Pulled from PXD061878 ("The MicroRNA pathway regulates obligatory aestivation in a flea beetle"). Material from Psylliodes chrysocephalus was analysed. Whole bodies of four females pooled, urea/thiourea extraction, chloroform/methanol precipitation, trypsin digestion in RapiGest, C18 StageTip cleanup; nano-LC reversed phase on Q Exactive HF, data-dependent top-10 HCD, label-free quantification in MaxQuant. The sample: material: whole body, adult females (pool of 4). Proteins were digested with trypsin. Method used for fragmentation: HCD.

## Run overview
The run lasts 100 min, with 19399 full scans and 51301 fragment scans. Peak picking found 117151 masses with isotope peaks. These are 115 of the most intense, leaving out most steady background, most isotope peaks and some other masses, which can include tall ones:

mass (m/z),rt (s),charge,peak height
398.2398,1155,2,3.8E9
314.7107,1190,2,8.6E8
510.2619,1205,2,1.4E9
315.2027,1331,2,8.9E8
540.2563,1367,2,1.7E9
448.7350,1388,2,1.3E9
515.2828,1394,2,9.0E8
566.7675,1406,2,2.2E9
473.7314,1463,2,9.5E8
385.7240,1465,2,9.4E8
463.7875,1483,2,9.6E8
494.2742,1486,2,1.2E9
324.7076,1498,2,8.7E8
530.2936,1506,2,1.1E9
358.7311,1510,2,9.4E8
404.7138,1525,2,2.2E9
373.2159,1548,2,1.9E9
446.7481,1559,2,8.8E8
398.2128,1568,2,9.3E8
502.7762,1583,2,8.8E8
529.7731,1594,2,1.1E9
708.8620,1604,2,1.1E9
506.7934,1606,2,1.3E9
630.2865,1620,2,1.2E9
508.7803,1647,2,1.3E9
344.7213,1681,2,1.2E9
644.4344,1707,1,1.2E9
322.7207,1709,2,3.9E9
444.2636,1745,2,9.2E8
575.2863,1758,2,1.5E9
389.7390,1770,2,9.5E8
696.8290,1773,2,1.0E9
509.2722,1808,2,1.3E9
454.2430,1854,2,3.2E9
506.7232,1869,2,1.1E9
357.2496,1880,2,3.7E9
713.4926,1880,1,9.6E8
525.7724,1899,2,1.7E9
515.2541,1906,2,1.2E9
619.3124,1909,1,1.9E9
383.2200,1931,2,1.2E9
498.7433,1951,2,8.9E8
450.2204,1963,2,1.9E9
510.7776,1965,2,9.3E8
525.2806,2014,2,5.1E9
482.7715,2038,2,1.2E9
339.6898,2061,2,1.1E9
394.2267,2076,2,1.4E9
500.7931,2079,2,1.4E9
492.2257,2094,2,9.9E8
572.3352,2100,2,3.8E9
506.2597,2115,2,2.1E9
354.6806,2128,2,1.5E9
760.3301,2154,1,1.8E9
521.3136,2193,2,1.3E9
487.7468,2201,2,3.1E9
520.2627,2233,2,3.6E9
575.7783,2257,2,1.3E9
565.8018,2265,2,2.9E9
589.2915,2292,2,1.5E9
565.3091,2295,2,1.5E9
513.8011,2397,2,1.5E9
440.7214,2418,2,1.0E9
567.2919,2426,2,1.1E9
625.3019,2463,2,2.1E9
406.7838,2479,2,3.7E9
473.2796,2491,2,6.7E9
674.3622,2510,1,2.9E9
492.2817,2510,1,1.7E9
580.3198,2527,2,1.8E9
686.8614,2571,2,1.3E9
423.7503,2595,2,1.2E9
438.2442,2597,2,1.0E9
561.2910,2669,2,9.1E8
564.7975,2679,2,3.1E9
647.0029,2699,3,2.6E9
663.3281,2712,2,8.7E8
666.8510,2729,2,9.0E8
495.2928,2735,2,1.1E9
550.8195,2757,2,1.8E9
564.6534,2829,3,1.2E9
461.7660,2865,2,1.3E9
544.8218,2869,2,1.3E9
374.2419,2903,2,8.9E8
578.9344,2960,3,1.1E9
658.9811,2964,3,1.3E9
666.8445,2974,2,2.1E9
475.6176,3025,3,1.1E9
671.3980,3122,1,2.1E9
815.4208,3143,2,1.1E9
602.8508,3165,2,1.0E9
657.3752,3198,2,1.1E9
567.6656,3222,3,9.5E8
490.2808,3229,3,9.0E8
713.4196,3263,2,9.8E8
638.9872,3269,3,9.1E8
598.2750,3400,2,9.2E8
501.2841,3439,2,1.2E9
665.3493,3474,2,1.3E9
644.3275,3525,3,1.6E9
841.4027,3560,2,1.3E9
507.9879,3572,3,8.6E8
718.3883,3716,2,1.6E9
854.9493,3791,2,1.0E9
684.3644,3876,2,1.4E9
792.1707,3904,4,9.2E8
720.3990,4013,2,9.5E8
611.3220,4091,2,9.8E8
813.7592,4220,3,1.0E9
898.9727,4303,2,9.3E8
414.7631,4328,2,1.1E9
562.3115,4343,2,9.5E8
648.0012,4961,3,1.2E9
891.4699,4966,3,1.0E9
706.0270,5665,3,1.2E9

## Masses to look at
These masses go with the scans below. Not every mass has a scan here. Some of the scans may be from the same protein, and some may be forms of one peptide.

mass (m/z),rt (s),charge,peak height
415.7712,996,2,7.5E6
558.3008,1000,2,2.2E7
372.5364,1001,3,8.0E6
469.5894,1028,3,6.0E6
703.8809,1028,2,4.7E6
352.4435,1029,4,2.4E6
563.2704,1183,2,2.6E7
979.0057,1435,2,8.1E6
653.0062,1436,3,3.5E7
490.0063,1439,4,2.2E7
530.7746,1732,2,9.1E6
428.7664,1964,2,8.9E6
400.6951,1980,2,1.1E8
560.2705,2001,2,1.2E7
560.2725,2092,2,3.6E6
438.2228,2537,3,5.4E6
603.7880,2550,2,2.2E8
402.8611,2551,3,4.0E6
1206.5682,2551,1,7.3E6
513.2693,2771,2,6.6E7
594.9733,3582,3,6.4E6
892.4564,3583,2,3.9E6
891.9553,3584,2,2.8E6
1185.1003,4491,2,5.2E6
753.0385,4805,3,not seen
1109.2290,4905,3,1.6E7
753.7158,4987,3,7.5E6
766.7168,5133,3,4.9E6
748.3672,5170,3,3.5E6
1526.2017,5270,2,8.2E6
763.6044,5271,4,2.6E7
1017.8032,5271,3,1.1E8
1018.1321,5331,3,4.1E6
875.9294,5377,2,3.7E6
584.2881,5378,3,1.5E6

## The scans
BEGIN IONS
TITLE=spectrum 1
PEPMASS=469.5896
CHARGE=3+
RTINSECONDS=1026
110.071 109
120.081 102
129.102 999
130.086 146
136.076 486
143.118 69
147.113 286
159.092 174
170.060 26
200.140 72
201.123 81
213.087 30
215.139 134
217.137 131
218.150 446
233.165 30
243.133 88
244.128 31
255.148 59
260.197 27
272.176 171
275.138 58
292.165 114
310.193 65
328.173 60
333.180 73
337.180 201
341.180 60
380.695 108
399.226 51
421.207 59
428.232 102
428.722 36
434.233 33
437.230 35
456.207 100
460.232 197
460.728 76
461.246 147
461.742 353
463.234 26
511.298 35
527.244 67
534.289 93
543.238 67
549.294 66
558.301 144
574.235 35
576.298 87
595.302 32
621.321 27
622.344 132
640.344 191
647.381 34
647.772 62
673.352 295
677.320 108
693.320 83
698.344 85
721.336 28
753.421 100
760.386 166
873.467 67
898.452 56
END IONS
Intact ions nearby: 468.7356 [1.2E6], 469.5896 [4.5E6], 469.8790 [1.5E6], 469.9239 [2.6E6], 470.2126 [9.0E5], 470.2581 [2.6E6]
Possible identities:
1. YKELLSPDKDAK (99%)
Marked peaks: y1+ (147.113) | y2+ (218.150) | y3+ (333.180) | y5+ (576.298) | y6+ (673.352) | y6++ (337.180) | y7+ (760.386) | y7++ (380.695) | y8+ (873.467) | y10++ (558.301) | y11++ (622.344) | b2+ (292.165) | b3+ (421.207) | b4+ (534.289) | b5+ (647.381) | b10++ (595.302) | y1-H2O+ (129.102) | y1-NH3+ (130.086) | y2-H2O+ (200.140) | y2-NH3+ (201.123) | y6-H2O++ (328.173) | y8-H2O++ (428.232) | y8-NH3++ (428.722) | y10-H2O++ (549.294) | b2-NH3+ (275.138) | internal PD (213.087) | internal EL-CO (215.139) | internal EL (243.133) | internal DK (244.128) | internal PDK (341.180) | internal PDKD (456.207) | internal PDKDA (527.244) | immonium Y (136.076)

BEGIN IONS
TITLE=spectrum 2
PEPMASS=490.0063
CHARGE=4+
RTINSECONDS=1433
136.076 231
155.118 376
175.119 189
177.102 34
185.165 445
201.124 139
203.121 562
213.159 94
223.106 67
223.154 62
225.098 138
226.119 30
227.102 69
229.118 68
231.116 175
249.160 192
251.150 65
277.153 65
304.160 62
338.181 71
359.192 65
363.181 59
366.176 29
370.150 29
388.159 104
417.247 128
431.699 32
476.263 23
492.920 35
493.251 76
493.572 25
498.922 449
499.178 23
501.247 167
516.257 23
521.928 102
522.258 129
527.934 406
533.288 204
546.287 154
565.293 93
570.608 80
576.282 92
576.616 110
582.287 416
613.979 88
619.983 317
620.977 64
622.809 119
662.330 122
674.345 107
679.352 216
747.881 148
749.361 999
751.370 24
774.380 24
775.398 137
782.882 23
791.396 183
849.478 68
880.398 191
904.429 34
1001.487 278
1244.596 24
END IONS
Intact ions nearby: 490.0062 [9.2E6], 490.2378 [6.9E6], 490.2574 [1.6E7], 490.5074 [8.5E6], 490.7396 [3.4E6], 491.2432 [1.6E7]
Possible identities:
1. VLYSHIDKPETQEIER (99%)
Marked peaks: y1+ (175.119) | y2+ (304.160) | y3+ (417.247) | y4+ (546.287) | y5+ (674.345) | y6+ (775.398) | y7+ (904.429) | y8+ (1001.487) | y8++ (501.247) | y9++ (565.293) | y10+ (1244.596) | y10++ (622.809) | y11++ (679.352) | y12++ (747.881) | y12+++ (498.922) | y13++ (791.396) | y13+++ (527.934) | y14+++ (582.287) | y15+++ (619.983) | b2+ (213.159) | y13-NH3++ (782.882) | a2+ (185.165) | internal ID-CO (201.124) | internal HI-CO (223.154) | internal SH (225.098) | internal PE (227.102) | internal ID (229.118) | internal LY-CO (249.160) | internal HI (251.150) | internal LY (277.153) | internal SHI (338.181) | internal HID (366.176) | internal YSH-H2O (370.150) | internal YSH (388.159) | immonium Y (136.076)

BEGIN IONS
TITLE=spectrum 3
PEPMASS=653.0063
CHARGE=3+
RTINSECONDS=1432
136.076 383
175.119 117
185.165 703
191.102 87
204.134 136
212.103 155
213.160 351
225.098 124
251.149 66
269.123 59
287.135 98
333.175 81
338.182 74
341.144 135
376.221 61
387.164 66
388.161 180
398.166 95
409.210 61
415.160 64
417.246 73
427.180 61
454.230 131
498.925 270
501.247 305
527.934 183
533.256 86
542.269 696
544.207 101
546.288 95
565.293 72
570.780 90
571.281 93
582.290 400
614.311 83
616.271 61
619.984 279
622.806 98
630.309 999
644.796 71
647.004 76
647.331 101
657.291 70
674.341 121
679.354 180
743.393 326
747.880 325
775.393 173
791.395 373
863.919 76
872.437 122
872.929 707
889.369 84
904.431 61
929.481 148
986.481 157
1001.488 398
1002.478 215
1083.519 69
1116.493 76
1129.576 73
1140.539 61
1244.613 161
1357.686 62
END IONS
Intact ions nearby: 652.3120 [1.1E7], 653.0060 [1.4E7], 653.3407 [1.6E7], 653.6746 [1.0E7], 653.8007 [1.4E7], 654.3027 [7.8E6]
Same neutral mass as scan 2, in a different charge state and at about the same time. The peaks in common include that scan's y10+, y10++, y11++, y12++, y13++, y13+++, y14+++ and y15+++.
Possible identities:
1. VLYSHIDKPETQEIER (99%)
Marked peaks: y1+ (175.119) | y3+ (417.246) | y4+ (546.288) | y5+ (674.341) | y6+ (775.393) | y7+ (904.431) | y8+ (1001.488) | y8++ (501.247) | y9+ (1129.576) | y9++ (565.293) | y10+ (1244.613) | y10++ (622.806) | y11+ (1357.686) | y11++ (679.354) | y12++ (747.880) | y13++ (791.395) | y13+++ (527.934) | y14++ (872.929) | y14+++ (582.290) | y15++ (929.481) | y15+++ (619.984) | b2+ (213.160) | b3+ (376.221) | y2-NH3+ (287.135) | y14-H2O++ (863.919) | a2+ (185.165) | precursor-H2O+++ (647.004) | precursor-NH3+++ (647.331) | internal SH (225.098) | internal HI (251.149) | internal SHI (338.182) | internal YSH (388.161) | immonium Y (136.076)
Likely co-fragmented peptide: YGPNELPAEEGK (2+), giving y2+ (204.134) | y3+ (333.175) | y5+ (533.256) | y6+ (630.309) | y7+ (743.393) | y8+ (872.437) | y9+ (986.481)

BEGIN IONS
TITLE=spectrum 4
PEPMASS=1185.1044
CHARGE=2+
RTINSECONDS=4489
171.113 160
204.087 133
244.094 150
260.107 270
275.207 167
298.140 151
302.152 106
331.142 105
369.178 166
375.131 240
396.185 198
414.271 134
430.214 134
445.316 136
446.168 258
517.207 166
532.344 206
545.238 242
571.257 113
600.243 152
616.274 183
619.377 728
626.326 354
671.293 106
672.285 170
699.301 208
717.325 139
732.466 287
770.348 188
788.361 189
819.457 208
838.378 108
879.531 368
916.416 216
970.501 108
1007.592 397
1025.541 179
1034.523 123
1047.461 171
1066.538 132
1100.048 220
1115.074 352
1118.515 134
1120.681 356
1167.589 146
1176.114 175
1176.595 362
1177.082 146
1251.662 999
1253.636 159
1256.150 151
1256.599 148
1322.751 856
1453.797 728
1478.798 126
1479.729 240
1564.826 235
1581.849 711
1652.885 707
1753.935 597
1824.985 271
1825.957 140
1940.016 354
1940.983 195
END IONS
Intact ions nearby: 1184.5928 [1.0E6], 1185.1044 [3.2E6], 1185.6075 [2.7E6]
Possible identities:
1. VAMQDATAQMAMLQFISSGLKK (99%)
Marked peaks: y2+ (275.207) | y4+ (445.316) | y5+ (532.344) | y6+ (619.377) | y7+ (732.466) | y8+ (879.531) | y9+ (1007.592) | y10+ (1120.681) | y12+ (1322.751) | y13+ (1453.797) | y14+ (1581.849) | y15+ (1652.885) | y16+ (1753.935) | y17+ (1824.985) | y18+ (1940.016) | y18++ (970.501) | y19++ (1034.523) | y20++ (1100.048) | b2+ (171.113) | b3+ (302.152) | b4+ (430.214) | b5+ (545.238) | b6+ (616.274) | b7+ (717.325) | b8+ (788.361) | b9+ (916.416) | b10+ (1047.461) | b11+ (1118.515) | y14-NH3+ (1564.826) | y19-H2O++ (1025.541) | b7-H2O+ (699.301) | b8-H2O+ (770.348) | precursor-H2O++ (1176.114) | precursor-NH3++ (1176.595) | internal QD (244.094) | internal MQ (260.107) | internal AMQ (331.142) | internal MQD (375.131) | internal AMQD (446.168)

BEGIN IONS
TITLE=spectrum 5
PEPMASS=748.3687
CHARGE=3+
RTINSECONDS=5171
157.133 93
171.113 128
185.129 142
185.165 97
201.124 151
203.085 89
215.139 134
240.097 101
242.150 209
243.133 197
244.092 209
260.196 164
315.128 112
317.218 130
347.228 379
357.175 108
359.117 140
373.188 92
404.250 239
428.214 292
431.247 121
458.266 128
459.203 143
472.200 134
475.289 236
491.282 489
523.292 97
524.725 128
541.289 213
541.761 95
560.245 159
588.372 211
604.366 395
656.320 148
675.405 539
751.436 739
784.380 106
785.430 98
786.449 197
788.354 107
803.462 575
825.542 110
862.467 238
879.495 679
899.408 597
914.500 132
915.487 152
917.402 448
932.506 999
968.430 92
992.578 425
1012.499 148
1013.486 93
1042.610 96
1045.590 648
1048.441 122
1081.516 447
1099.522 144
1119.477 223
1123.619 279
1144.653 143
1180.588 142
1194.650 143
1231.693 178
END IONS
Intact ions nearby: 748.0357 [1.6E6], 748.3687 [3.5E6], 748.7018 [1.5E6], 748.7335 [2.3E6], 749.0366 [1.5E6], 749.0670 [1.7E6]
Possible identities:
1. VAMQDATAQ[Deamidated]MAMLQFISSGLK as its M+1 isotope (70%)
2. VAMQ[Deamidated]DATAQMAMLQFISSGLK as its M+1 isotope (20%)
Marked peaks, assuming the first: y2+ (260.196) | y3+ (317.218) | y4+ (404.250) | y5+ (491.282) | y6+ (604.366) | y7+ (751.436) | y8+ (879.495) | y9+ (992.578) | y10+ (1123.619) | y11+ (1194.650) | b2+ (171.113) | b8+ (788.354) | b9+ (917.402) | b10+ (1048.441) | b11+ (1119.477) | y8-NH3+ (862.467) | y8-H2O++ (431.247) | internal QDA (315.128) | internal MLQ (373.188)

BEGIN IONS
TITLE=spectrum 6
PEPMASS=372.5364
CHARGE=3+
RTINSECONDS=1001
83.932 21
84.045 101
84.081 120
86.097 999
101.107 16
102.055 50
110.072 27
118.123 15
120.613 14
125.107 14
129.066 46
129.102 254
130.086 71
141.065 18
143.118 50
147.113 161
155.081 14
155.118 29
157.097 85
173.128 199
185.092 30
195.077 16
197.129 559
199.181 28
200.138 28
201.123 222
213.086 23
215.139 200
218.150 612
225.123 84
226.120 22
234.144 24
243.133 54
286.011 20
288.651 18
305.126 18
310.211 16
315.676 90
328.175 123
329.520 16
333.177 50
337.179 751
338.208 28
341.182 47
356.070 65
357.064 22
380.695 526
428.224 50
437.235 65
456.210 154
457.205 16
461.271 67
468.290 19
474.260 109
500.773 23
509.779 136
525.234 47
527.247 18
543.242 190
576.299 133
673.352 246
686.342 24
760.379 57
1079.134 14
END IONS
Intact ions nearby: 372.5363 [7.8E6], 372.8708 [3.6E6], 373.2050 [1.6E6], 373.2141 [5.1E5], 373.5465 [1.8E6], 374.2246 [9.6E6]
Against scan 1, the neutral mass is about 291.16 Da lighter. The peaks in common include that scan's y1+, y2+, y3+, y5+, y6+, y6++, y7+ and y7++. Moved by the same mass: scan 1's b4+ to 243.133 (b2+ here).
Possible identities:
1. ELLSPDKDAK (99%)
Marked peaks: y1+ (147.113) | y2+ (218.150) | y3+ (333.177) | y4+ (461.271) | y5+ (576.299) | y5++ (288.651) | y6+ (673.352) | y6++ (337.179) | y7+ (760.379) | y7++ (380.695) | y8++ (437.235) | y9+++ (329.520) | b2+ (243.133) | y1-H2O+ (129.102) | y1-NH3+ (130.086) | y2-H2O+ (200.138) | y2-NH3+ (201.123) | y6-H2O++ (328.175) | b2-H2O+ (225.123) | b3-H2O+ (338.208) | a1+ (102.055) | a2+ (215.139) | internal SP-CO (157.097) | internal SP (185.092) | internal PD (213.086) | internal PDK (341.182) | internal PDKD (456.210) | internal PDKDA (527.247) | immonium E-H2O (84.045) | immonium K-NH3 (84.081) | immonium L/I (86.097) | immonium K (101.107)

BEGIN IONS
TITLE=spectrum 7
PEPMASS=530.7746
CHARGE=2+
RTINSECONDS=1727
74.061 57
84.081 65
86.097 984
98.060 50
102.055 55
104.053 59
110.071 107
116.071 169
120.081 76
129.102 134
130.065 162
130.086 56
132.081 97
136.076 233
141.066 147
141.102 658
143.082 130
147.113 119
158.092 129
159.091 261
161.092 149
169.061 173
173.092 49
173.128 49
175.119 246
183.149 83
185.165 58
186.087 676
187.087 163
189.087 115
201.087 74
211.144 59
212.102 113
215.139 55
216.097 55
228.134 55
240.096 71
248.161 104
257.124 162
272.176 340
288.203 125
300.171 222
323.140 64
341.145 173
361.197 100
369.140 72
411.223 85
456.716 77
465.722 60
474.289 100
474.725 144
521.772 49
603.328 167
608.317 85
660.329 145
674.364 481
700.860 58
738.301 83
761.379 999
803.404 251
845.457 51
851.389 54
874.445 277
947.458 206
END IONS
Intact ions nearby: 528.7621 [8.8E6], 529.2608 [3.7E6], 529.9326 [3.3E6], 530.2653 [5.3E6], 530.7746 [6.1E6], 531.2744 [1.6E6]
Possible identities:
1. IWTENELR (85%)
2. another sequence or form (15%)
Marked peaks: y1+ (175.119) | y2+ (288.203) | y5+ (660.329) | y6+ (761.379) | y7+ (947.458) | b2+ (300.171) | y1-NH3+ (158.092) | y7-NH3++ (465.722) | a2+ (272.176) | precursor-H2O++ (521.772) | immonium T (74.061) | immonium L/I (86.097) | immonium E (102.055) | immonium W (159.091)

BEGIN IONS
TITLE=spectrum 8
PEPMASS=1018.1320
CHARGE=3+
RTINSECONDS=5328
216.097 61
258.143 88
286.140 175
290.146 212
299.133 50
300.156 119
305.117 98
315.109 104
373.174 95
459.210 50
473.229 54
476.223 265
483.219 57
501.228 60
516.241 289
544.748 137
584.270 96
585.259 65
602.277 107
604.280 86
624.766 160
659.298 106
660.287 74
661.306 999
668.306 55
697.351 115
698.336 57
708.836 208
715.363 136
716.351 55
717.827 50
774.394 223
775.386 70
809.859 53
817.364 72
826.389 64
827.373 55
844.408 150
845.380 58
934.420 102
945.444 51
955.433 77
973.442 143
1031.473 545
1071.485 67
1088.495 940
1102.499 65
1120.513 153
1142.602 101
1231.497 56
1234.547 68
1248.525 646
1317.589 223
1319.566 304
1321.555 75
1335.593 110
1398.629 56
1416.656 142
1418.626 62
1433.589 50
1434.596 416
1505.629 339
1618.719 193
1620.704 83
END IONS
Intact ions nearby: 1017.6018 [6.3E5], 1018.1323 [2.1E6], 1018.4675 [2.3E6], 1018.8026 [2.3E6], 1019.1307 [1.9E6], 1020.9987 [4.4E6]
Possible identities:
1. DGISQTLEEFGGTVLAN[Deamidated]AC[Carbamidomethyl]GPC[Carbamidomethyl]IGQWDR (99%)
Marked peaks: y2+ (290.146) | y3+ (476.223) | y4+ (604.280) | y5+ (661.306) | y6+ (774.394) | y7+ (934.420) | y8+ (1031.473) | y8++ (516.241) | y9+ (1088.495) | y9++ (544.748) | y10+ (1248.525) | y10++ (624.766) | y11+ (1319.566) | y11++ (660.287) | y12+ (1434.596) | y13+ (1505.629) | y14+ (1618.719) | y14++ (809.859) | b3+ (286.140) | b4+ (373.174) | b5+ (501.228) | b6+ (602.277) | b7+ (715.363) | b8+ (844.408) | b9+ (973.442) | b10+ (1120.513) | b12+ (1234.547) | b13+ (1335.593) | y9-NH3+ (1071.485) | y10-NH3+ (1231.497) | b5-H2O+ (483.219) | b6-H2O+ (584.270) | b6-NH3+ (585.259) | b7-H2O+ (697.351) | b7-NH3+ (698.336) | b8-H2O+ (826.389) | b8-NH3+ (827.373) | b9-H2O+ (955.433) | b10-H2O+ (1102.499) | b13-H2O+ (1317.589) | b14-H2O+ (1416.656) | a3+ (258.143) | internal SQ (216.097) | internal LAN[Deamidated] (300.156)

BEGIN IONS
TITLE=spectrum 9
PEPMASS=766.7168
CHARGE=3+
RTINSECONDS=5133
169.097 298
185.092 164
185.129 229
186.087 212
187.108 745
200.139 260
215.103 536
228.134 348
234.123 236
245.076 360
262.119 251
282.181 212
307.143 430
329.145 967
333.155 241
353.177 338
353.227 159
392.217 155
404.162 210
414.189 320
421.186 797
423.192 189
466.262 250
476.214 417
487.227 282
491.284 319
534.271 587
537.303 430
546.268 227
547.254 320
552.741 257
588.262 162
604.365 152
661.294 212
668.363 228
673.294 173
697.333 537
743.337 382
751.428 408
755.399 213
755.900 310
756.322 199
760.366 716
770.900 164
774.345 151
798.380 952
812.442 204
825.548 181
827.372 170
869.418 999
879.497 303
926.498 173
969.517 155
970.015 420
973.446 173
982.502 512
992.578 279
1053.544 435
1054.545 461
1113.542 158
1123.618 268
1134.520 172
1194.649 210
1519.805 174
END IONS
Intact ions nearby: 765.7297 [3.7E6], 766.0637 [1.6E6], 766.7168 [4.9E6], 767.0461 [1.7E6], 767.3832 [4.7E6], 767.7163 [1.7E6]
Possible identities:
1. [Carbamidomethyl]-VAMQDATAQMAMLQFISSGLK (65%)
2. another sequence or form (35%)
Marked peaks: y5+ (491.284) | y6+ (604.365) | y7+ (751.428) | y8+ (879.497) | y9+ (992.578) | y10+ (1123.618) | y11+ (1194.649) | b2+ (228.134) | b4+ (487.227) | b6+ (673.294) | b7+ (774.345) | b9+ (973.446) | b7-H2O+ (756.322) | b8-H2O+ (827.372) | a2+ (200.139)

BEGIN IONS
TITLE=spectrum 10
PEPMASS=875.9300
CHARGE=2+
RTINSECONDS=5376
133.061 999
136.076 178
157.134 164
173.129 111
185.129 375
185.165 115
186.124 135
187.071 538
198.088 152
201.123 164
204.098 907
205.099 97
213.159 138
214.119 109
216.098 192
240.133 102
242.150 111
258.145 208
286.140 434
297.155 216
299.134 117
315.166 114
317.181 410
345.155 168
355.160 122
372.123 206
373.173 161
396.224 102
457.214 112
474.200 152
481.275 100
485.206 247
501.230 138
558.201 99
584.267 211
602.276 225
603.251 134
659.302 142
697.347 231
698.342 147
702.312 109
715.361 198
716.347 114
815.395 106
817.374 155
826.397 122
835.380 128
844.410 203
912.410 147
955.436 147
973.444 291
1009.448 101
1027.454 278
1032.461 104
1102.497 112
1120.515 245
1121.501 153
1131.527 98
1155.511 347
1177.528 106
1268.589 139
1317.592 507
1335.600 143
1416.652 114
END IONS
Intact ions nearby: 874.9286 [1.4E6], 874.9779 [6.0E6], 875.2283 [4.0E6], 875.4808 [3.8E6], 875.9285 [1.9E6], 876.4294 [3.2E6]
Relative to scan 8, the neutral mass is about 1301.53 Da lighter. Recurring here: scan 8's b4+, b5+, b6+, b7+, b8+, b9+, b10+ and b13+. Shifted by that mass: that scan's y13+ to 204.098 (y2+ here), y14+ to 317.181 (y3+ here).
Possible identities:
1. DGISQTLEEFGGTVLAN (99%)
Marked peaks: y1+ (133.061) | y2+ (204.098) | y3+ (317.181) | b3+ (286.140) | b4+ (373.173) | b5+ (501.230) | b6+ (602.276) | b7+ (715.361) | b8+ (844.410) | b9+ (973.444) | b10+ (1120.515) | b11+ (1177.528) | b13+ (1335.600) | y2-NH3+ (187.071) | b4-H2O+ (355.160) | b6-H2O+ (584.267) | b7-H2O+ (697.347) | b7-NH3+ (698.342) | b8-H2O+ (826.397) | b9-H2O+ (955.436) | b10-H2O+ (1102.497) | b13-H2O+ (1317.592) | b14-H2O+ (1416.652) | a3+ (258.145) | internal LA-CO (157.134) | internal IS-CO (173.129) | internal LA (185.129) | internal VL-CO (185.165) | internal SQ-H2O (198.088) | internal IS (201.123) | internal FG (205.099) | internal VL (213.159) | internal SQ (216.098) | internal GGTV (315.166)

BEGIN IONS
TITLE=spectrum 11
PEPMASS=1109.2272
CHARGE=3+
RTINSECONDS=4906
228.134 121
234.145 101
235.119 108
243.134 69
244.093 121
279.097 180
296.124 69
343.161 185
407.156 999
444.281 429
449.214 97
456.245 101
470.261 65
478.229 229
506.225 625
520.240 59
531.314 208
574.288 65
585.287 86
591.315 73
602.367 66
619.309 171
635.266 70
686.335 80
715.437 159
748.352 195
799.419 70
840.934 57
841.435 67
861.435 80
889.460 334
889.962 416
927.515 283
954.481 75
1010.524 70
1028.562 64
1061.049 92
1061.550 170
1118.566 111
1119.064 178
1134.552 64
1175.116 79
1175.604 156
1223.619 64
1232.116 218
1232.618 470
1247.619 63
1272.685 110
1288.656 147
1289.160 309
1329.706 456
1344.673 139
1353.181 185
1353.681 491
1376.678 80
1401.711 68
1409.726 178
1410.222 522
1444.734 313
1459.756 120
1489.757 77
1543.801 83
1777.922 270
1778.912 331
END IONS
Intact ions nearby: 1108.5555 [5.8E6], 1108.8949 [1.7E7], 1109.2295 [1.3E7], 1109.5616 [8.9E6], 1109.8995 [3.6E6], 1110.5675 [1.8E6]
Possible identities:
1. YDQVIEINLDTLEPHVN[Deamidated]GPFTPDLASPISK as its M+2 isotope (90%)
Marked peaks: y2+ (234.145) | y4+ (444.281) | y5+ (531.314) | y7+ (715.437) | y9+ (927.515) | y10+ (1028.562) | y12+ (1272.685) | y13+ (1329.706) | y14+ (1444.734) | y15+ (1543.801) | y16++ (840.934) | y17+ (1777.922) | y17++ (889.460) | y19++ (1010.524) | y20++ (1061.049) | y21++ (1118.566) | y23++ (1232.116) | y24++ (1288.656) | y25++ (1353.181) | y26++ (1409.726) | b2+ (279.097) | b3+ (407.156) | b4+ (506.225) | b5+ (619.309) | b6+ (748.352) | b7+ (861.435) | b22++ (1247.619) | y23-NH3++ (1223.619) | y25-NH3++ (1344.673) | a4+ (478.229) | a5+ (591.315) | internal QV (228.134) | internal PH (235.119) | internal IE (243.134) | internal DQ (244.093) | internal DQV (343.161) | internal PHVN[Deamidated] (449.214) | internal DQVI (456.245) | internal QVIE (470.261) | y16++ iso1 (841.435) | y17++ iso1 (889.962) | y20++ iso1 (1061.550) | y21++ iso1 (1119.064) | y23++ iso1 (1232.618) | y24++ iso1 (1289.160) | y25++ iso1 (1353.681) | y26++ iso1 (1410.222) | y17+ iso1 (1778.912)

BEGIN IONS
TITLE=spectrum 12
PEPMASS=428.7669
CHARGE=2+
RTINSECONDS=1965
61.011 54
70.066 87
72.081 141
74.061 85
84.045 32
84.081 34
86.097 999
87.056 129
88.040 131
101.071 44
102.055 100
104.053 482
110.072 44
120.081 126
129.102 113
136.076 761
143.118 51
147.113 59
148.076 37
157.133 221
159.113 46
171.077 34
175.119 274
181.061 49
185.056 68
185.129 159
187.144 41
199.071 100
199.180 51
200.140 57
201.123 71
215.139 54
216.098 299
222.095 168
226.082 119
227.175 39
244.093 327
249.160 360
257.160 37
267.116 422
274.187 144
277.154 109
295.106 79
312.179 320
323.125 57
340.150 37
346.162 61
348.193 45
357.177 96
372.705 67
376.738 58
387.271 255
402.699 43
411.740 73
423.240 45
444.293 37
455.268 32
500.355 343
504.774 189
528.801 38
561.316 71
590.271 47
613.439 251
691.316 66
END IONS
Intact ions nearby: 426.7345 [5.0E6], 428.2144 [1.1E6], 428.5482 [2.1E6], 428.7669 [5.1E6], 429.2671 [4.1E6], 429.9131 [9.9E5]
Possible identities:
1. NELLIVR (98%)
Marked peaks: y1+ (175.119) | y2+ (274.187) | y3+ (387.271) | y4+ (500.355) | y5+ (613.439) | b2+ (244.093) | b3+ (357.177) | y2-NH3+ (257.160) | b2-H2O+ (226.082) | b3-NH3+ (340.150) | a1+ (87.056) | a2+ (216.098) | immonium V (72.081) | immonium E-H2O (84.045) | immonium L/I (86.097) | immonium E (102.055)

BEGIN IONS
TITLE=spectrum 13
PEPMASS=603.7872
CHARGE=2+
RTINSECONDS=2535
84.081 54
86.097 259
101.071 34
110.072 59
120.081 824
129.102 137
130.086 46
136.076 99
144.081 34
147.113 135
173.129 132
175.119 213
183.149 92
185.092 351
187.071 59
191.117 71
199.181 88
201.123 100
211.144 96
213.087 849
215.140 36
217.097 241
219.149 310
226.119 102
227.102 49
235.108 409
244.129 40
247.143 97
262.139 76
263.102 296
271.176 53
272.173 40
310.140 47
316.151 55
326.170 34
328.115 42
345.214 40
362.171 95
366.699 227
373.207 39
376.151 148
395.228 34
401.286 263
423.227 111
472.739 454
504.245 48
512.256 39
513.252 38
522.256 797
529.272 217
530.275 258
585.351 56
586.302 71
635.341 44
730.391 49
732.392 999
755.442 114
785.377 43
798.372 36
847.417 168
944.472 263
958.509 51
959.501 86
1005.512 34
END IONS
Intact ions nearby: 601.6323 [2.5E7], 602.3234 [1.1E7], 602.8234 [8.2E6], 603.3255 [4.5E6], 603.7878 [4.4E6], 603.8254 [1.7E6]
Possible identities:
1. FDPDPLPYDK (99%)
Marked peaks: y1+ (147.113) | y2+ (262.139) | y4+ (522.256) | y5+ (635.341) | y6+ (732.392) | y6++ (366.699) | y7+ (847.417) | y8+ (944.472) | y8++ (472.739) | b2+ (263.102) | y1-H2O+ (129.102) | y1-NH3+ (130.086) | y2-H2O+ (244.129) | y4-H2O+ (504.245) | a2+ (235.108) | internal PL-CO (183.149) | internal DP-CO (185.092) | internal PL (211.144) | internal DP (213.087) | internal PDP (310.140) | internal DPL (326.170) | internal DPD (328.115) | internal PYD (376.151) | immonium K-NH3 (84.081) | immonium L/I (86.097) | immonium F (120.081) | immonium Y (136.076)

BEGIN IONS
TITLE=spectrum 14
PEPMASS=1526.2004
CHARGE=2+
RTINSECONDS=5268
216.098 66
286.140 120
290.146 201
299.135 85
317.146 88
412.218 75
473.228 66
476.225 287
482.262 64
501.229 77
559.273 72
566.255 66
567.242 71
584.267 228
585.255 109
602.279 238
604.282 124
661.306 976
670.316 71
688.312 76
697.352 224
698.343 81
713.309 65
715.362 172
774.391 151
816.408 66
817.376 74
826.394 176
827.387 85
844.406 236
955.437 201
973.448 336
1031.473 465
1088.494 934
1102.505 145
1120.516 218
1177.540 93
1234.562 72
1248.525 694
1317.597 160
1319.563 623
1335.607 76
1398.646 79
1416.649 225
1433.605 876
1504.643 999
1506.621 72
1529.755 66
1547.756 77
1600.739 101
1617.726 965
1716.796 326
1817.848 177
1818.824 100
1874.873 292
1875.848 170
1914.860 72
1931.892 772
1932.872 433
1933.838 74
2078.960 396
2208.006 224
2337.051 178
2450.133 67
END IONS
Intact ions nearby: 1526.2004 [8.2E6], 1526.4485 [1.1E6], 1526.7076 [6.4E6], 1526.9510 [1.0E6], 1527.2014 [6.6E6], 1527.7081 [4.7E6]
Relative to scan 8, this peptide measures about 0.99 Da lighter. The peaks in common include scan 8's y3+, y4+, y5+, y6+, y8+, y9+, y10+ and y11+. Shifted by that mass: scan 8's y12+ to 1433.605, y13+ to 1504.643, y14+ to 1617.726.
Possible identities:
1. DGISQTLEEFGGTVLANAC[Carbamidomethyl]GPC[Carbamidomethyl]IGQWDR (99%)
Marked peaks: y2+ (290.146) | y3+ (476.225) | y4+ (604.282) | y5+ (661.306) | y6+ (774.391) | y8+ (1031.473) | y9+ (1088.494) | y10+ (1248.525) | y11+ (1319.563) | y12+ (1433.605) | y13+ (1504.643) | y14+ (1617.726) | y15+ (1716.796) | y16+ (1817.848) | y17+ (1874.873) | y18+ (1931.892) | y19+ (2078.960) | y20+ (2208.006) | y21+ (2337.051) | y22+ (2450.133) | b3+ (286.140) | b5+ (501.229) | b6+ (602.279) | b7+ (715.362) | b8+ (844.406) | b9+ (973.448) | b10+ (1120.516) | b11+ (1177.540) | b12+ (1234.562) | b13+ (1335.607) | b15+ (1547.756) | y18-NH3+ (1914.860) | b6-H2O+ (584.267) | b6-NH3+ (585.255) | b7-H2O+ (697.352) | b7-NH3+ (698.343) | b8-H2O+ (826.394) | b9-H2O+ (955.437) | b10-H2O+ (1102.505) | b13-H2O+ (1317.597) | b15-H2O+ (1529.755) | a8+ (816.408) | internal SQ (216.098) | internal SQT-H2O (299.135) | internal SQT (317.146) | internal TLEE (473.228)

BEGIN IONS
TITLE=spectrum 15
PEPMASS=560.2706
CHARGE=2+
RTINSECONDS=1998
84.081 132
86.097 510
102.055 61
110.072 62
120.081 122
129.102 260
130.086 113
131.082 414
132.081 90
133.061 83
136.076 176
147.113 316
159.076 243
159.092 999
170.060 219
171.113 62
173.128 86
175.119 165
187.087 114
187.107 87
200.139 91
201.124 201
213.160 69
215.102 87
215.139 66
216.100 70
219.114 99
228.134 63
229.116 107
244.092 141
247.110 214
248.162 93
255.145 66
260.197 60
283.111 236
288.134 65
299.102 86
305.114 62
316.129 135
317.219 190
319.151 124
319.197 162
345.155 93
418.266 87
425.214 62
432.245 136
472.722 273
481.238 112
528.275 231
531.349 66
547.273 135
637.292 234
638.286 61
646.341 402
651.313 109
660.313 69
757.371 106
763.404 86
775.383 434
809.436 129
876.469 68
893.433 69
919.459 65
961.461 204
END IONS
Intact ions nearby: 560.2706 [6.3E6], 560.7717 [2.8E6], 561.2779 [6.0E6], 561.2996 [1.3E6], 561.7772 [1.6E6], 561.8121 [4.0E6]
Possible identities:
1. M[Oxidation]YDYLVATK (90%)
Marked peaks: y1+ (147.113) | y2+ (248.162) | y3+ (319.197) | y4+ (418.266) | y5+ (531.349) | y7+ (809.436) | y1-H2O+ (129.102) | y1-NH3+ (130.086) | y4-NH3++ (201.124) | a2+ (283.111) | precursor-CH4SO++ (528.275) | immonium K-NH3 (84.081) | immonium L/I (86.097) | immonium Y (136.076)

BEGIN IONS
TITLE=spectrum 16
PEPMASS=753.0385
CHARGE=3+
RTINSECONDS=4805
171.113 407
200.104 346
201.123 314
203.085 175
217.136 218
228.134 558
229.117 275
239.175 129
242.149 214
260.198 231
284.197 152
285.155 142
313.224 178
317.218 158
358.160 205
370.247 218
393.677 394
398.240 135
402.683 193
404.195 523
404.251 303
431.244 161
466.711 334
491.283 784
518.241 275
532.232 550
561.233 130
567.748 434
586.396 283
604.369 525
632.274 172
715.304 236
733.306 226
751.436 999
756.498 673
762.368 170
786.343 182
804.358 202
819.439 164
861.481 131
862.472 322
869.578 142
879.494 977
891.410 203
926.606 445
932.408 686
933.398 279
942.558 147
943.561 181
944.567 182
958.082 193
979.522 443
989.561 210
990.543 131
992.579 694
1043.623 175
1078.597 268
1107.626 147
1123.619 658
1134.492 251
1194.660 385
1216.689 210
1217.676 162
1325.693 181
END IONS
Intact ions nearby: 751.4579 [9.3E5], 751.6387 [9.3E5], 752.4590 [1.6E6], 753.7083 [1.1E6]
Possible identities:
1. VAM[Oxidation]QDATAQMAMLQFISSGLK (99%)
Marked peaks: y2+ (260.198) | y3+ (317.218) | y4+ (404.251) | y5+ (491.283) | y6+ (604.369) | y7+ (751.436) | y8+ (879.494) | y9+ (992.579) | y10+ (1123.619) | y11+ (1194.660) | y12+ (1325.693) | b2+ (171.113) | b5+ (561.233) | b6+ (632.274) | b8+ (804.358) | b9+ (932.408) | b11+ (1134.492) | y8-H2O+ (861.481) | y8-NH3+ (862.472) | y8-H2O++ (431.244) | b7-H2O+ (715.304) | b8-H2O+ (786.343) | internal AQ (200.104) | internal IS (201.123) | internal MA (203.085) | internal LQ (242.149)

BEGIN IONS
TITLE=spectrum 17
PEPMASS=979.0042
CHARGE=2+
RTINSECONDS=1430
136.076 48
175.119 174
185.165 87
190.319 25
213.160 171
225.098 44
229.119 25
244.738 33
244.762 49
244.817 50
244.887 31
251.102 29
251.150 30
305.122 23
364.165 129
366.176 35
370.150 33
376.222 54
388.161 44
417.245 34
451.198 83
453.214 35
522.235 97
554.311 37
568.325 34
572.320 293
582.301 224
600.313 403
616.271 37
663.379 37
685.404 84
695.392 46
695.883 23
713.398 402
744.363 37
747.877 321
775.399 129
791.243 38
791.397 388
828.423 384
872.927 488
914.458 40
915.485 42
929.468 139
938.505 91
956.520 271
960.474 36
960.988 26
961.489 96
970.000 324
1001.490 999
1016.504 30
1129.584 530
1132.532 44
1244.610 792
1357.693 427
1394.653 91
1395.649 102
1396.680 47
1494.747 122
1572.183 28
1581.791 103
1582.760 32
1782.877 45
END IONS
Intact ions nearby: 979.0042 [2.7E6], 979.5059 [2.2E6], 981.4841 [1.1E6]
The same neutral mass as scan 2, at another charge and at about the same time. Recurring here: that scan's b2+, y1+, y3+, y6+, y8+, y10+, y12++ and y13++.
Possible identities:
1. VLYSHIDKPETQEIER (99%)
Marked peaks: y1+ (175.119) | y3+ (417.245) | y6+ (775.399) | y8+ (1001.490) | y9+ (1129.584) | y10+ (1244.610) | y11+ (1357.693) | y12+ (1494.747) | y12++ (747.877) | y13+ (1581.791) | y13++ (791.397) | y14++ (872.927) | y15++ (929.468) | b2+ (213.160) | b3+ (376.222) | b5+ (600.313) | b6+ (713.398) | b7+ (828.423) | b8+ (956.520) | b15+ (1782.877) | b5-H2O+ (582.301) | b6-H2O+ (695.392) | b8-H2O+ (938.505) | a2+ (185.165) | a5+ (572.320) | a6+ (685.404) | precursor-H2O++ (970.000) | internal SH (225.098) | internal ID (229.119) | internal YS (251.102) | internal HI (251.150) | internal HID (366.176) | internal YSH-H2O (370.150) | internal YSH (388.161) | immonium Y (136.076)

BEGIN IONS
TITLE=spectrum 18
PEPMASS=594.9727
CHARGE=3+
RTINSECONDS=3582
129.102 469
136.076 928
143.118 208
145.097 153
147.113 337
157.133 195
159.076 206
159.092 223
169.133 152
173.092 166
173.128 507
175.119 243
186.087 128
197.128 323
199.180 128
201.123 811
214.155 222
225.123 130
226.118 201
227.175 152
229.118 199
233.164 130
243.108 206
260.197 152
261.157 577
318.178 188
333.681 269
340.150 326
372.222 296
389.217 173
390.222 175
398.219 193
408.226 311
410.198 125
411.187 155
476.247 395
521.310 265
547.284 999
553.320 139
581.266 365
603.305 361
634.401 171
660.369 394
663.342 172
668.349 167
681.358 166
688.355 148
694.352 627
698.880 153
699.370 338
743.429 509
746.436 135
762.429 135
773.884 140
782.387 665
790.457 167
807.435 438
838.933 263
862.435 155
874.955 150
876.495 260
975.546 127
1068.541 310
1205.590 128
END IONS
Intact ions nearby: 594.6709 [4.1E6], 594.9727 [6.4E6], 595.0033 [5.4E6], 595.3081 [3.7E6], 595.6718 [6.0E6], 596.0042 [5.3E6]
Possible identities:
1. DINKEVYNFLASAGNK (99%)
Marked peaks: y1+ (147.113) | y2+ (261.157) | y3+ (318.178) | y4+ (389.217) | y5+ (476.247) | y6+ (547.284) | y7+ (660.369) | y8+ (807.435) | b2+ (229.118) | b6+ (699.370) | b7+ (862.435) | y1-H2O+ (129.102) | b6-H2O+ (681.358) | a2+ (201.123) | internal AGN (243.108) | immonium Y (136.076)

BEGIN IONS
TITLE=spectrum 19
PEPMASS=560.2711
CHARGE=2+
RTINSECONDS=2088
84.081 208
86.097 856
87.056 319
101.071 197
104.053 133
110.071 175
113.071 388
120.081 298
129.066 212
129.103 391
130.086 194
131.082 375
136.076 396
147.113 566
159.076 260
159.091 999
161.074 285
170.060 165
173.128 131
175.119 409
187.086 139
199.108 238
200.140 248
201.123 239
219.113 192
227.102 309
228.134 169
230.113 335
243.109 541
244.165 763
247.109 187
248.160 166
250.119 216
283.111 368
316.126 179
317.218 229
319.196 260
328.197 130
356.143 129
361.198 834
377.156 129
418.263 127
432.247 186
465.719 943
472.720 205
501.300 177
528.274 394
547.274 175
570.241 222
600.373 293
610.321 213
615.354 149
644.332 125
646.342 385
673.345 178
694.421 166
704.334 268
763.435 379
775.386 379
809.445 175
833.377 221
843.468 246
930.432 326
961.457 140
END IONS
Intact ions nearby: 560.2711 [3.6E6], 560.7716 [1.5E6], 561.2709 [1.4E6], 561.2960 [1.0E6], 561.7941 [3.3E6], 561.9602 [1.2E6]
The same precursor as scan 15, but 2 min later. Recurring here: that scan's y1+, y2+, y3+, y4+ and y7+.
Possible identities:
1. M[Oxidation]YDYLVATK (99%)
Marked peaks: y1+ (147.113) | y2+ (248.160) | y3+ (319.196) | y4+ (418.263) | y6+ (694.421) | y7+ (809.445) | y1-H2O+ (129.103) | y1-NH3+ (130.086) | y4-NH3++ (201.123) | b2-CH4SO+ (247.109) | a2+ (283.111) | precursor-CH4SO++ (528.274) | immonium K-NH3 (84.081) | immonium L/I (86.097) | immonium M (104.053) | immonium Y (136.076)

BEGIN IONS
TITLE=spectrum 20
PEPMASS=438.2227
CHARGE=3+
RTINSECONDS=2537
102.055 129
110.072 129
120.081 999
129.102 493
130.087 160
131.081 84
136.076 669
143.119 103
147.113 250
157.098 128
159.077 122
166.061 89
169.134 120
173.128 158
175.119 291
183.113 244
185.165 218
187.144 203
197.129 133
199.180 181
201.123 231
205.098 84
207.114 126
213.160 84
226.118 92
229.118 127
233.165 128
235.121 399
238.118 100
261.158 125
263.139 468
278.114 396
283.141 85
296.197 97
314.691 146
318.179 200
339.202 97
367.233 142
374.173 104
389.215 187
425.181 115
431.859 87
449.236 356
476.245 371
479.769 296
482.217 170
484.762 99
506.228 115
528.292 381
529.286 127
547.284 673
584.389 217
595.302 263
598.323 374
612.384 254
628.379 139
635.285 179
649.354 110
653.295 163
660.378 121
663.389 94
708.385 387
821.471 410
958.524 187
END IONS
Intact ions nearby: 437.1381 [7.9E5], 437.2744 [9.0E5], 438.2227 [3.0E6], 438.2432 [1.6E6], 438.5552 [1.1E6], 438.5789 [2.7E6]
Compared with scan 18, the neutral mass is about 470.25 Da lighter. The peaks in common include scan 18's y1+, y2+, y3+, y4+, y5+, y6+ and y7+. Moved by the same mass: scan 18's b6+ to 229.118 (b2+ here).
Possible identities:
1. EVYNFLASAGNK (99%)
Marked peaks: y1+ (147.113) | y2+ (261.158) | y2++ (131.081) | y3+ (318.179) | y4+ (389.215) | y5+ (476.245) | y6+ (547.284) | y7+ (660.378) | b2+ (229.118) | b4+ (506.228) | b5+ (653.295) | y1-H2O+ (129.102) | y1-NH3+ (130.087) | b3-H2O+ (374.173) | b5-H2O+ (635.285) | a1+ (102.055) | a2+ (201.123) | internal YNF (425.181) | immonium F (120.081) | immonium Y (136.076)
Likely co-fragmented peptide: VGTPHLLIC[Carbamidomethyl]FR (3+), giving b2+ (157.098) | y1+ (175.119) | y3+ (482.217) | y4+ (595.302) | y5+ (708.385) | y6+ (821.471)

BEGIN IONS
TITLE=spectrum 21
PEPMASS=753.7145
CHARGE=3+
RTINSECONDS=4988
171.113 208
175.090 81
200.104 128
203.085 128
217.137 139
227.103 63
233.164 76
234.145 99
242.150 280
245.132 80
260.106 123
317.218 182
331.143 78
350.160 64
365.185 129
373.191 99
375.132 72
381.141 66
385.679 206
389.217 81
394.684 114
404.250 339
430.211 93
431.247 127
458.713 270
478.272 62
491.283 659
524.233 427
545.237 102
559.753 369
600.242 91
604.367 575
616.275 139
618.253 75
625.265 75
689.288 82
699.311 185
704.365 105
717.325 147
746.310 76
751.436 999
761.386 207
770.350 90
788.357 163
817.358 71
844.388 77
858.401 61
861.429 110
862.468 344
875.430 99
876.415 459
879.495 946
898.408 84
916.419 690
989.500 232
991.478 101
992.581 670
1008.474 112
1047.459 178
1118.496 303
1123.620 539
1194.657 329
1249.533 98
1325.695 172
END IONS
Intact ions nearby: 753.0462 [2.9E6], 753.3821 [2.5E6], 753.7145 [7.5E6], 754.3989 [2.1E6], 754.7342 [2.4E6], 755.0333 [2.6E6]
Possible identities:
1. VAMQDATAQMAM[Oxidation]LQFISSGLK as its M+2 isotope (80%)
2. VAMQDATAQM[Oxidation]AMLQFISSGLK as its M+2 isotope (10%)
These differ only in where the modification sits.
Marked peaks, assuming the first: y3+ (317.218) | y4+ (404.250) | y5+ (491.283) | y6+ (604.367) | y7+ (751.436) | y8+ (879.495) | y9+ (992.581) | b2+ (171.113) | b4+ (430.211) | b5+ (545.237) | b6+ (616.275) | b7+ (717.325) | b8+ (788.357) | b9+ (916.419) | b10+ (1047.459) | b11+ (1118.496) | y8-NH3+ (862.468) | y8-H2O++ (431.247) | b7-H2O+ (699.311) | b8-H2O+ (770.350) | b9-H2O+ (898.408) | internal AM-CO (175.090) | internal AQ (200.104) | internal AM (203.085) | internal LQ (242.150) | internal MQ (260.106) | internal AMQ (331.143) | internal MQD (375.132) | internal LQF (389.217)

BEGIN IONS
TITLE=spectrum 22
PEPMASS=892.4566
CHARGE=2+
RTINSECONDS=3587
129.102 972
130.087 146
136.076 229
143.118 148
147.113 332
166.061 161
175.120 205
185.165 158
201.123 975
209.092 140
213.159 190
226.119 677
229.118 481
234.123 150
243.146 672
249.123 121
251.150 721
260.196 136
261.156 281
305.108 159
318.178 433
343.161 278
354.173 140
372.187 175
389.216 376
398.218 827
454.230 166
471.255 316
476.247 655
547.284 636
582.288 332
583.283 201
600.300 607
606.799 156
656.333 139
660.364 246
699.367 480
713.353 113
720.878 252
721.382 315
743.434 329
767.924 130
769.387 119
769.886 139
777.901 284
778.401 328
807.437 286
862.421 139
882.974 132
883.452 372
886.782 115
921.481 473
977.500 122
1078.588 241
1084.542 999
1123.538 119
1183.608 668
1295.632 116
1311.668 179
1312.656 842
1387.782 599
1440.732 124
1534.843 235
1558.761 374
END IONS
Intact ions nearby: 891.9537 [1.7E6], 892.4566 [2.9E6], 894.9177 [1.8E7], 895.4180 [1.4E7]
Possible identities:
1. DINKEVYNFLASAGNK as its M+1 isotope (99%)
Marked peaks: y1+ (147.113) | y2+ (261.156) | y3+ (318.178) | y4+ (389.216) | y5+ (476.247) | y6+ (547.284) | y7+ (660.364) | y8+ (807.437) | y9+ (921.481) | y10+ (1084.542) | y11+ (1183.608) | y12+ (1312.656) | y13++ (720.878) | y14++ (777.901) | b2+ (229.118) | b3+ (343.161) | b4+ (471.255) | b5+ (600.300) | b6+ (699.367) | b9+ (1123.538) | y1-H2O+ (129.102) | y1-NH3+ (130.087) | y2-H2O+ (243.146) | y4-NH3+ (372.187) | y12-NH3+ (1295.632) | y14-NH3++ (769.387) | b4-NH3+ (454.230) | b5-H2O+ (582.288) | a2+ (201.123) | immonium Y (136.076) | y13++ iso1 (721.382) | y14-NH3++ iso1 (769.886) | y14++ iso1 (778.401)

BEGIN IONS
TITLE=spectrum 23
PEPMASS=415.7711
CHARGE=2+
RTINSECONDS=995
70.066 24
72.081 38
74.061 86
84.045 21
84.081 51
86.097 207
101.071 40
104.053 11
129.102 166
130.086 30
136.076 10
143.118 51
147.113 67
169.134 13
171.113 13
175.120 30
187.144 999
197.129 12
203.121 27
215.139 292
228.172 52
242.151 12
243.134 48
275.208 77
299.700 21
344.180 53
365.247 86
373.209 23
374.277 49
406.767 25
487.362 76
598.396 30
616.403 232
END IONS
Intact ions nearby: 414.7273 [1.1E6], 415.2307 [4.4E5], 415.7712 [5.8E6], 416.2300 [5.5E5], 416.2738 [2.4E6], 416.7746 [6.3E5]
Possible identities:
1. TLEIVKK (50%)
2. TLELVKK (50%)
Leucine and isoleucine cannot be told apart here.
Marked peaks, assuming the first: y1+ (147.113) | y2+ (275.208) | y3+ (374.277) | y4+ (487.362) | y5+ (616.403) | y6++ (365.247) | b2+ (215.139) | b3+ (344.180) | y1-H2O+ (129.102) | y1-NH3+ (130.086) | y5-H2O+ (598.396) | y5-H2O++ (299.700) | b2-H2O+ (197.129) | a1+ (74.061) | a2+ (187.144) | precursor-H2O++ (406.767) | internal VK (228.172) | internal LE (243.134) | immonium V (72.081) | immonium E-H2O (84.045) | immonium K-NH3 (84.081) | immonium L/I (86.097)

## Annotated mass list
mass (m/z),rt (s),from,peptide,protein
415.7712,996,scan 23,TLEIVKK (I or L uncertain),"Aconitate hydratase, mitochondrial (A0A9P0GMS2)"
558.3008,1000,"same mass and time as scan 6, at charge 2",ELLSPDKDAK,"Aconitate hydratase, mitochondrial (A0A9P0GMS2)"
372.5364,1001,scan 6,ELLSPDKDAK,"Aconitate hydratase, mitochondrial (A0A9P0GMS2)"
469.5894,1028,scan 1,YKELLSPDKDAK,"Aconitate hydratase, mitochondrial (A0A9P0GMS2)"
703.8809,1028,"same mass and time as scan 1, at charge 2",YKELLSPDKDAK,"Aconitate hydratase, mitochondrial (A0A9P0GMS2)"
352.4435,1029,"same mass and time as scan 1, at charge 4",YKELLSPDKDAK,"Aconitate hydratase, mitochondrial (A0A9P0GMS2)"
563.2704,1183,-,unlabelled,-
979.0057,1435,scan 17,VLYSHIDKPETQEIER,"Aconitate hydratase, mitochondrial (A0A9P0GMS2)"
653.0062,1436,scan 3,VLYSHIDKPETQEIER,"Aconitate hydratase, mitochondrial (A0A9P0GMS2)"
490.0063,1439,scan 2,VLYSHIDKPETQEIER,"Aconitate hydratase, mitochondrial (A0A9P0GMS2)"
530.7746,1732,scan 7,IWTENELR,Nudix hydrolase domain-containing protein (A0A9P0G7D2)
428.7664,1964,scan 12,NELLIVR,Nudix hydrolase domain-containing protein (A0A9P0G7D2)
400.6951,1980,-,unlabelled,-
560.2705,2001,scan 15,M[Oxidation]YDYLVATK,"Aconitate hydratase, mitochondrial (A0A9P0GMS2)"
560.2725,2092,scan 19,M[Oxidation]YDYLVATK,"Aconitate hydratase, mitochondrial (A0A9P0GMS2)"
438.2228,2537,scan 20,EVYNFLASAGNK,"Aconitate hydratase, mitochondrial (A0A9P0GMS2)"
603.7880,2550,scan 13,FDPDPLPYDK,"Aconitate hydratase, mitochondrial (A0A9P0GMS2)"
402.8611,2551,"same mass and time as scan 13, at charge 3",FDPDPLPYDK,"Aconitate hydratase, mitochondrial (A0A9P0GMS2)"
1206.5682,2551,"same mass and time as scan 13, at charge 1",FDPDPLPYDK,"Aconitate hydratase, mitochondrial (A0A9P0GMS2)"
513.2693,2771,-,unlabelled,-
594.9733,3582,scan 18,DINKEVYNFLASAGNK,"Aconitate hydratase, mitochondrial (A0A9P0GMS2)"
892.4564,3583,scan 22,DINKEVYNFLASAGNK as its M+1 isotope,"Aconitate hydratase, mitochondrial (A0A9P0GMS2)"
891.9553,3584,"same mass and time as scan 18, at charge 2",DINKEVYNFLASAGNK,"Aconitate hydratase, mitochondrial (A0A9P0GMS2)"
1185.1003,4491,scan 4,VAMQDATAQMAMLQFISSGLKK,"Aconitate hydratase, mitochondrial (A0A9P0GMS2)"
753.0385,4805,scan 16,VAM[Oxidation]QDATAQMAMLQFISSGLK,"Aconitate hydratase, mitochondrial (A0A9P0GMS2)"
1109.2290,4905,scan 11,YDQVIEINLDTLEPHVN[Deamidated]GPFTPDLASPISK as its M+2 isotope,"Aconitate hydratase, mitochondrial (A0A9P0GMS2)"
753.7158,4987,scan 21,VAMQDATAQMAM[Oxidation]LQFISSGLK as its M+2 isotope (site uncertain),"Aconitate hydratase, mitochondrial (A0A9P0GMS2)"
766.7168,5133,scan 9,[Carbamidomethyl]-VAMQDATAQMAMLQFISSGLK (uncertain),"Aconitate hydratase, mitochondrial (A0A9P0GMS2), if the peptide is right"
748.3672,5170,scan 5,VAMQDATAQ[Deamidated]MAMLQFISSGLK as its M+1 isotope (uncertain),"Aconitate hydratase, mitochondrial (A0A9P0GMS2)"
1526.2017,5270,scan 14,DGISQTLEEFGGTVLANAC[Carbamidomethyl]GPC[Carbamidomethyl]IGQWDR,"Aconitate hydratase, mitochondrial (A0A9P0GMS2)"
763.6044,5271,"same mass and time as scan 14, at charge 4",DGISQTLEEFGGTVLANAC[Carbamidomethyl]GPC[Carbamidomethyl]IGQWDR,"Aconitate hydratase, mitochondrial (A0A9P0GMS2)"
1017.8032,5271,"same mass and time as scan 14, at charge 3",DGISQTLEEFGGTVLANAC[Carbamidomethyl]GPC[Carbamidomethyl]IGQWDR,"Aconitate hydratase, mitochondrial (A0A9P0GMS2)"
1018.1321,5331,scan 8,DGISQTLEEFGGTVLAN[Deamidated]AC[Carbamidomethyl]GPC[Carbamidomethyl]IGQWDR,"Aconitate hydratase, mitochondrial (A0A9P0GMS2)"
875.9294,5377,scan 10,DGISQTLEEFGGTVLAN,"Aconitate hydratase, mitochondrial (A0A9P0GMS2)"
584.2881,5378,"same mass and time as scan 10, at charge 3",DGISQTLEEFGGTVLAN,"Aconitate hydratase, mitochondrial (A0A9P0GMS2)"

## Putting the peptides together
- Scans 1, 2, 3, 4, 5, 6, 8, 10, 11, 13, 14, 15, 16, 17, 18, 19, 20, 21, 22 and 23: 13 peptides of Aconitate hydratase, mitochondrial (PSYICH_LOCUS15597, A0A9P0GMS2). These scans cover residues 44-53, 57-63, 75-90, 102-123, 151-166, 309-317, 328-369 and 436-463 of its 786 residues. Scan 9 may belong here too.
- Scans 7 and 12: 2 peptides of Nudix hydrolase domain-containing protein (PSYICH_LOCUS1522, A0A9P0G7D2). These scans cover residues 45-52 and 117-123 of its 277 residues.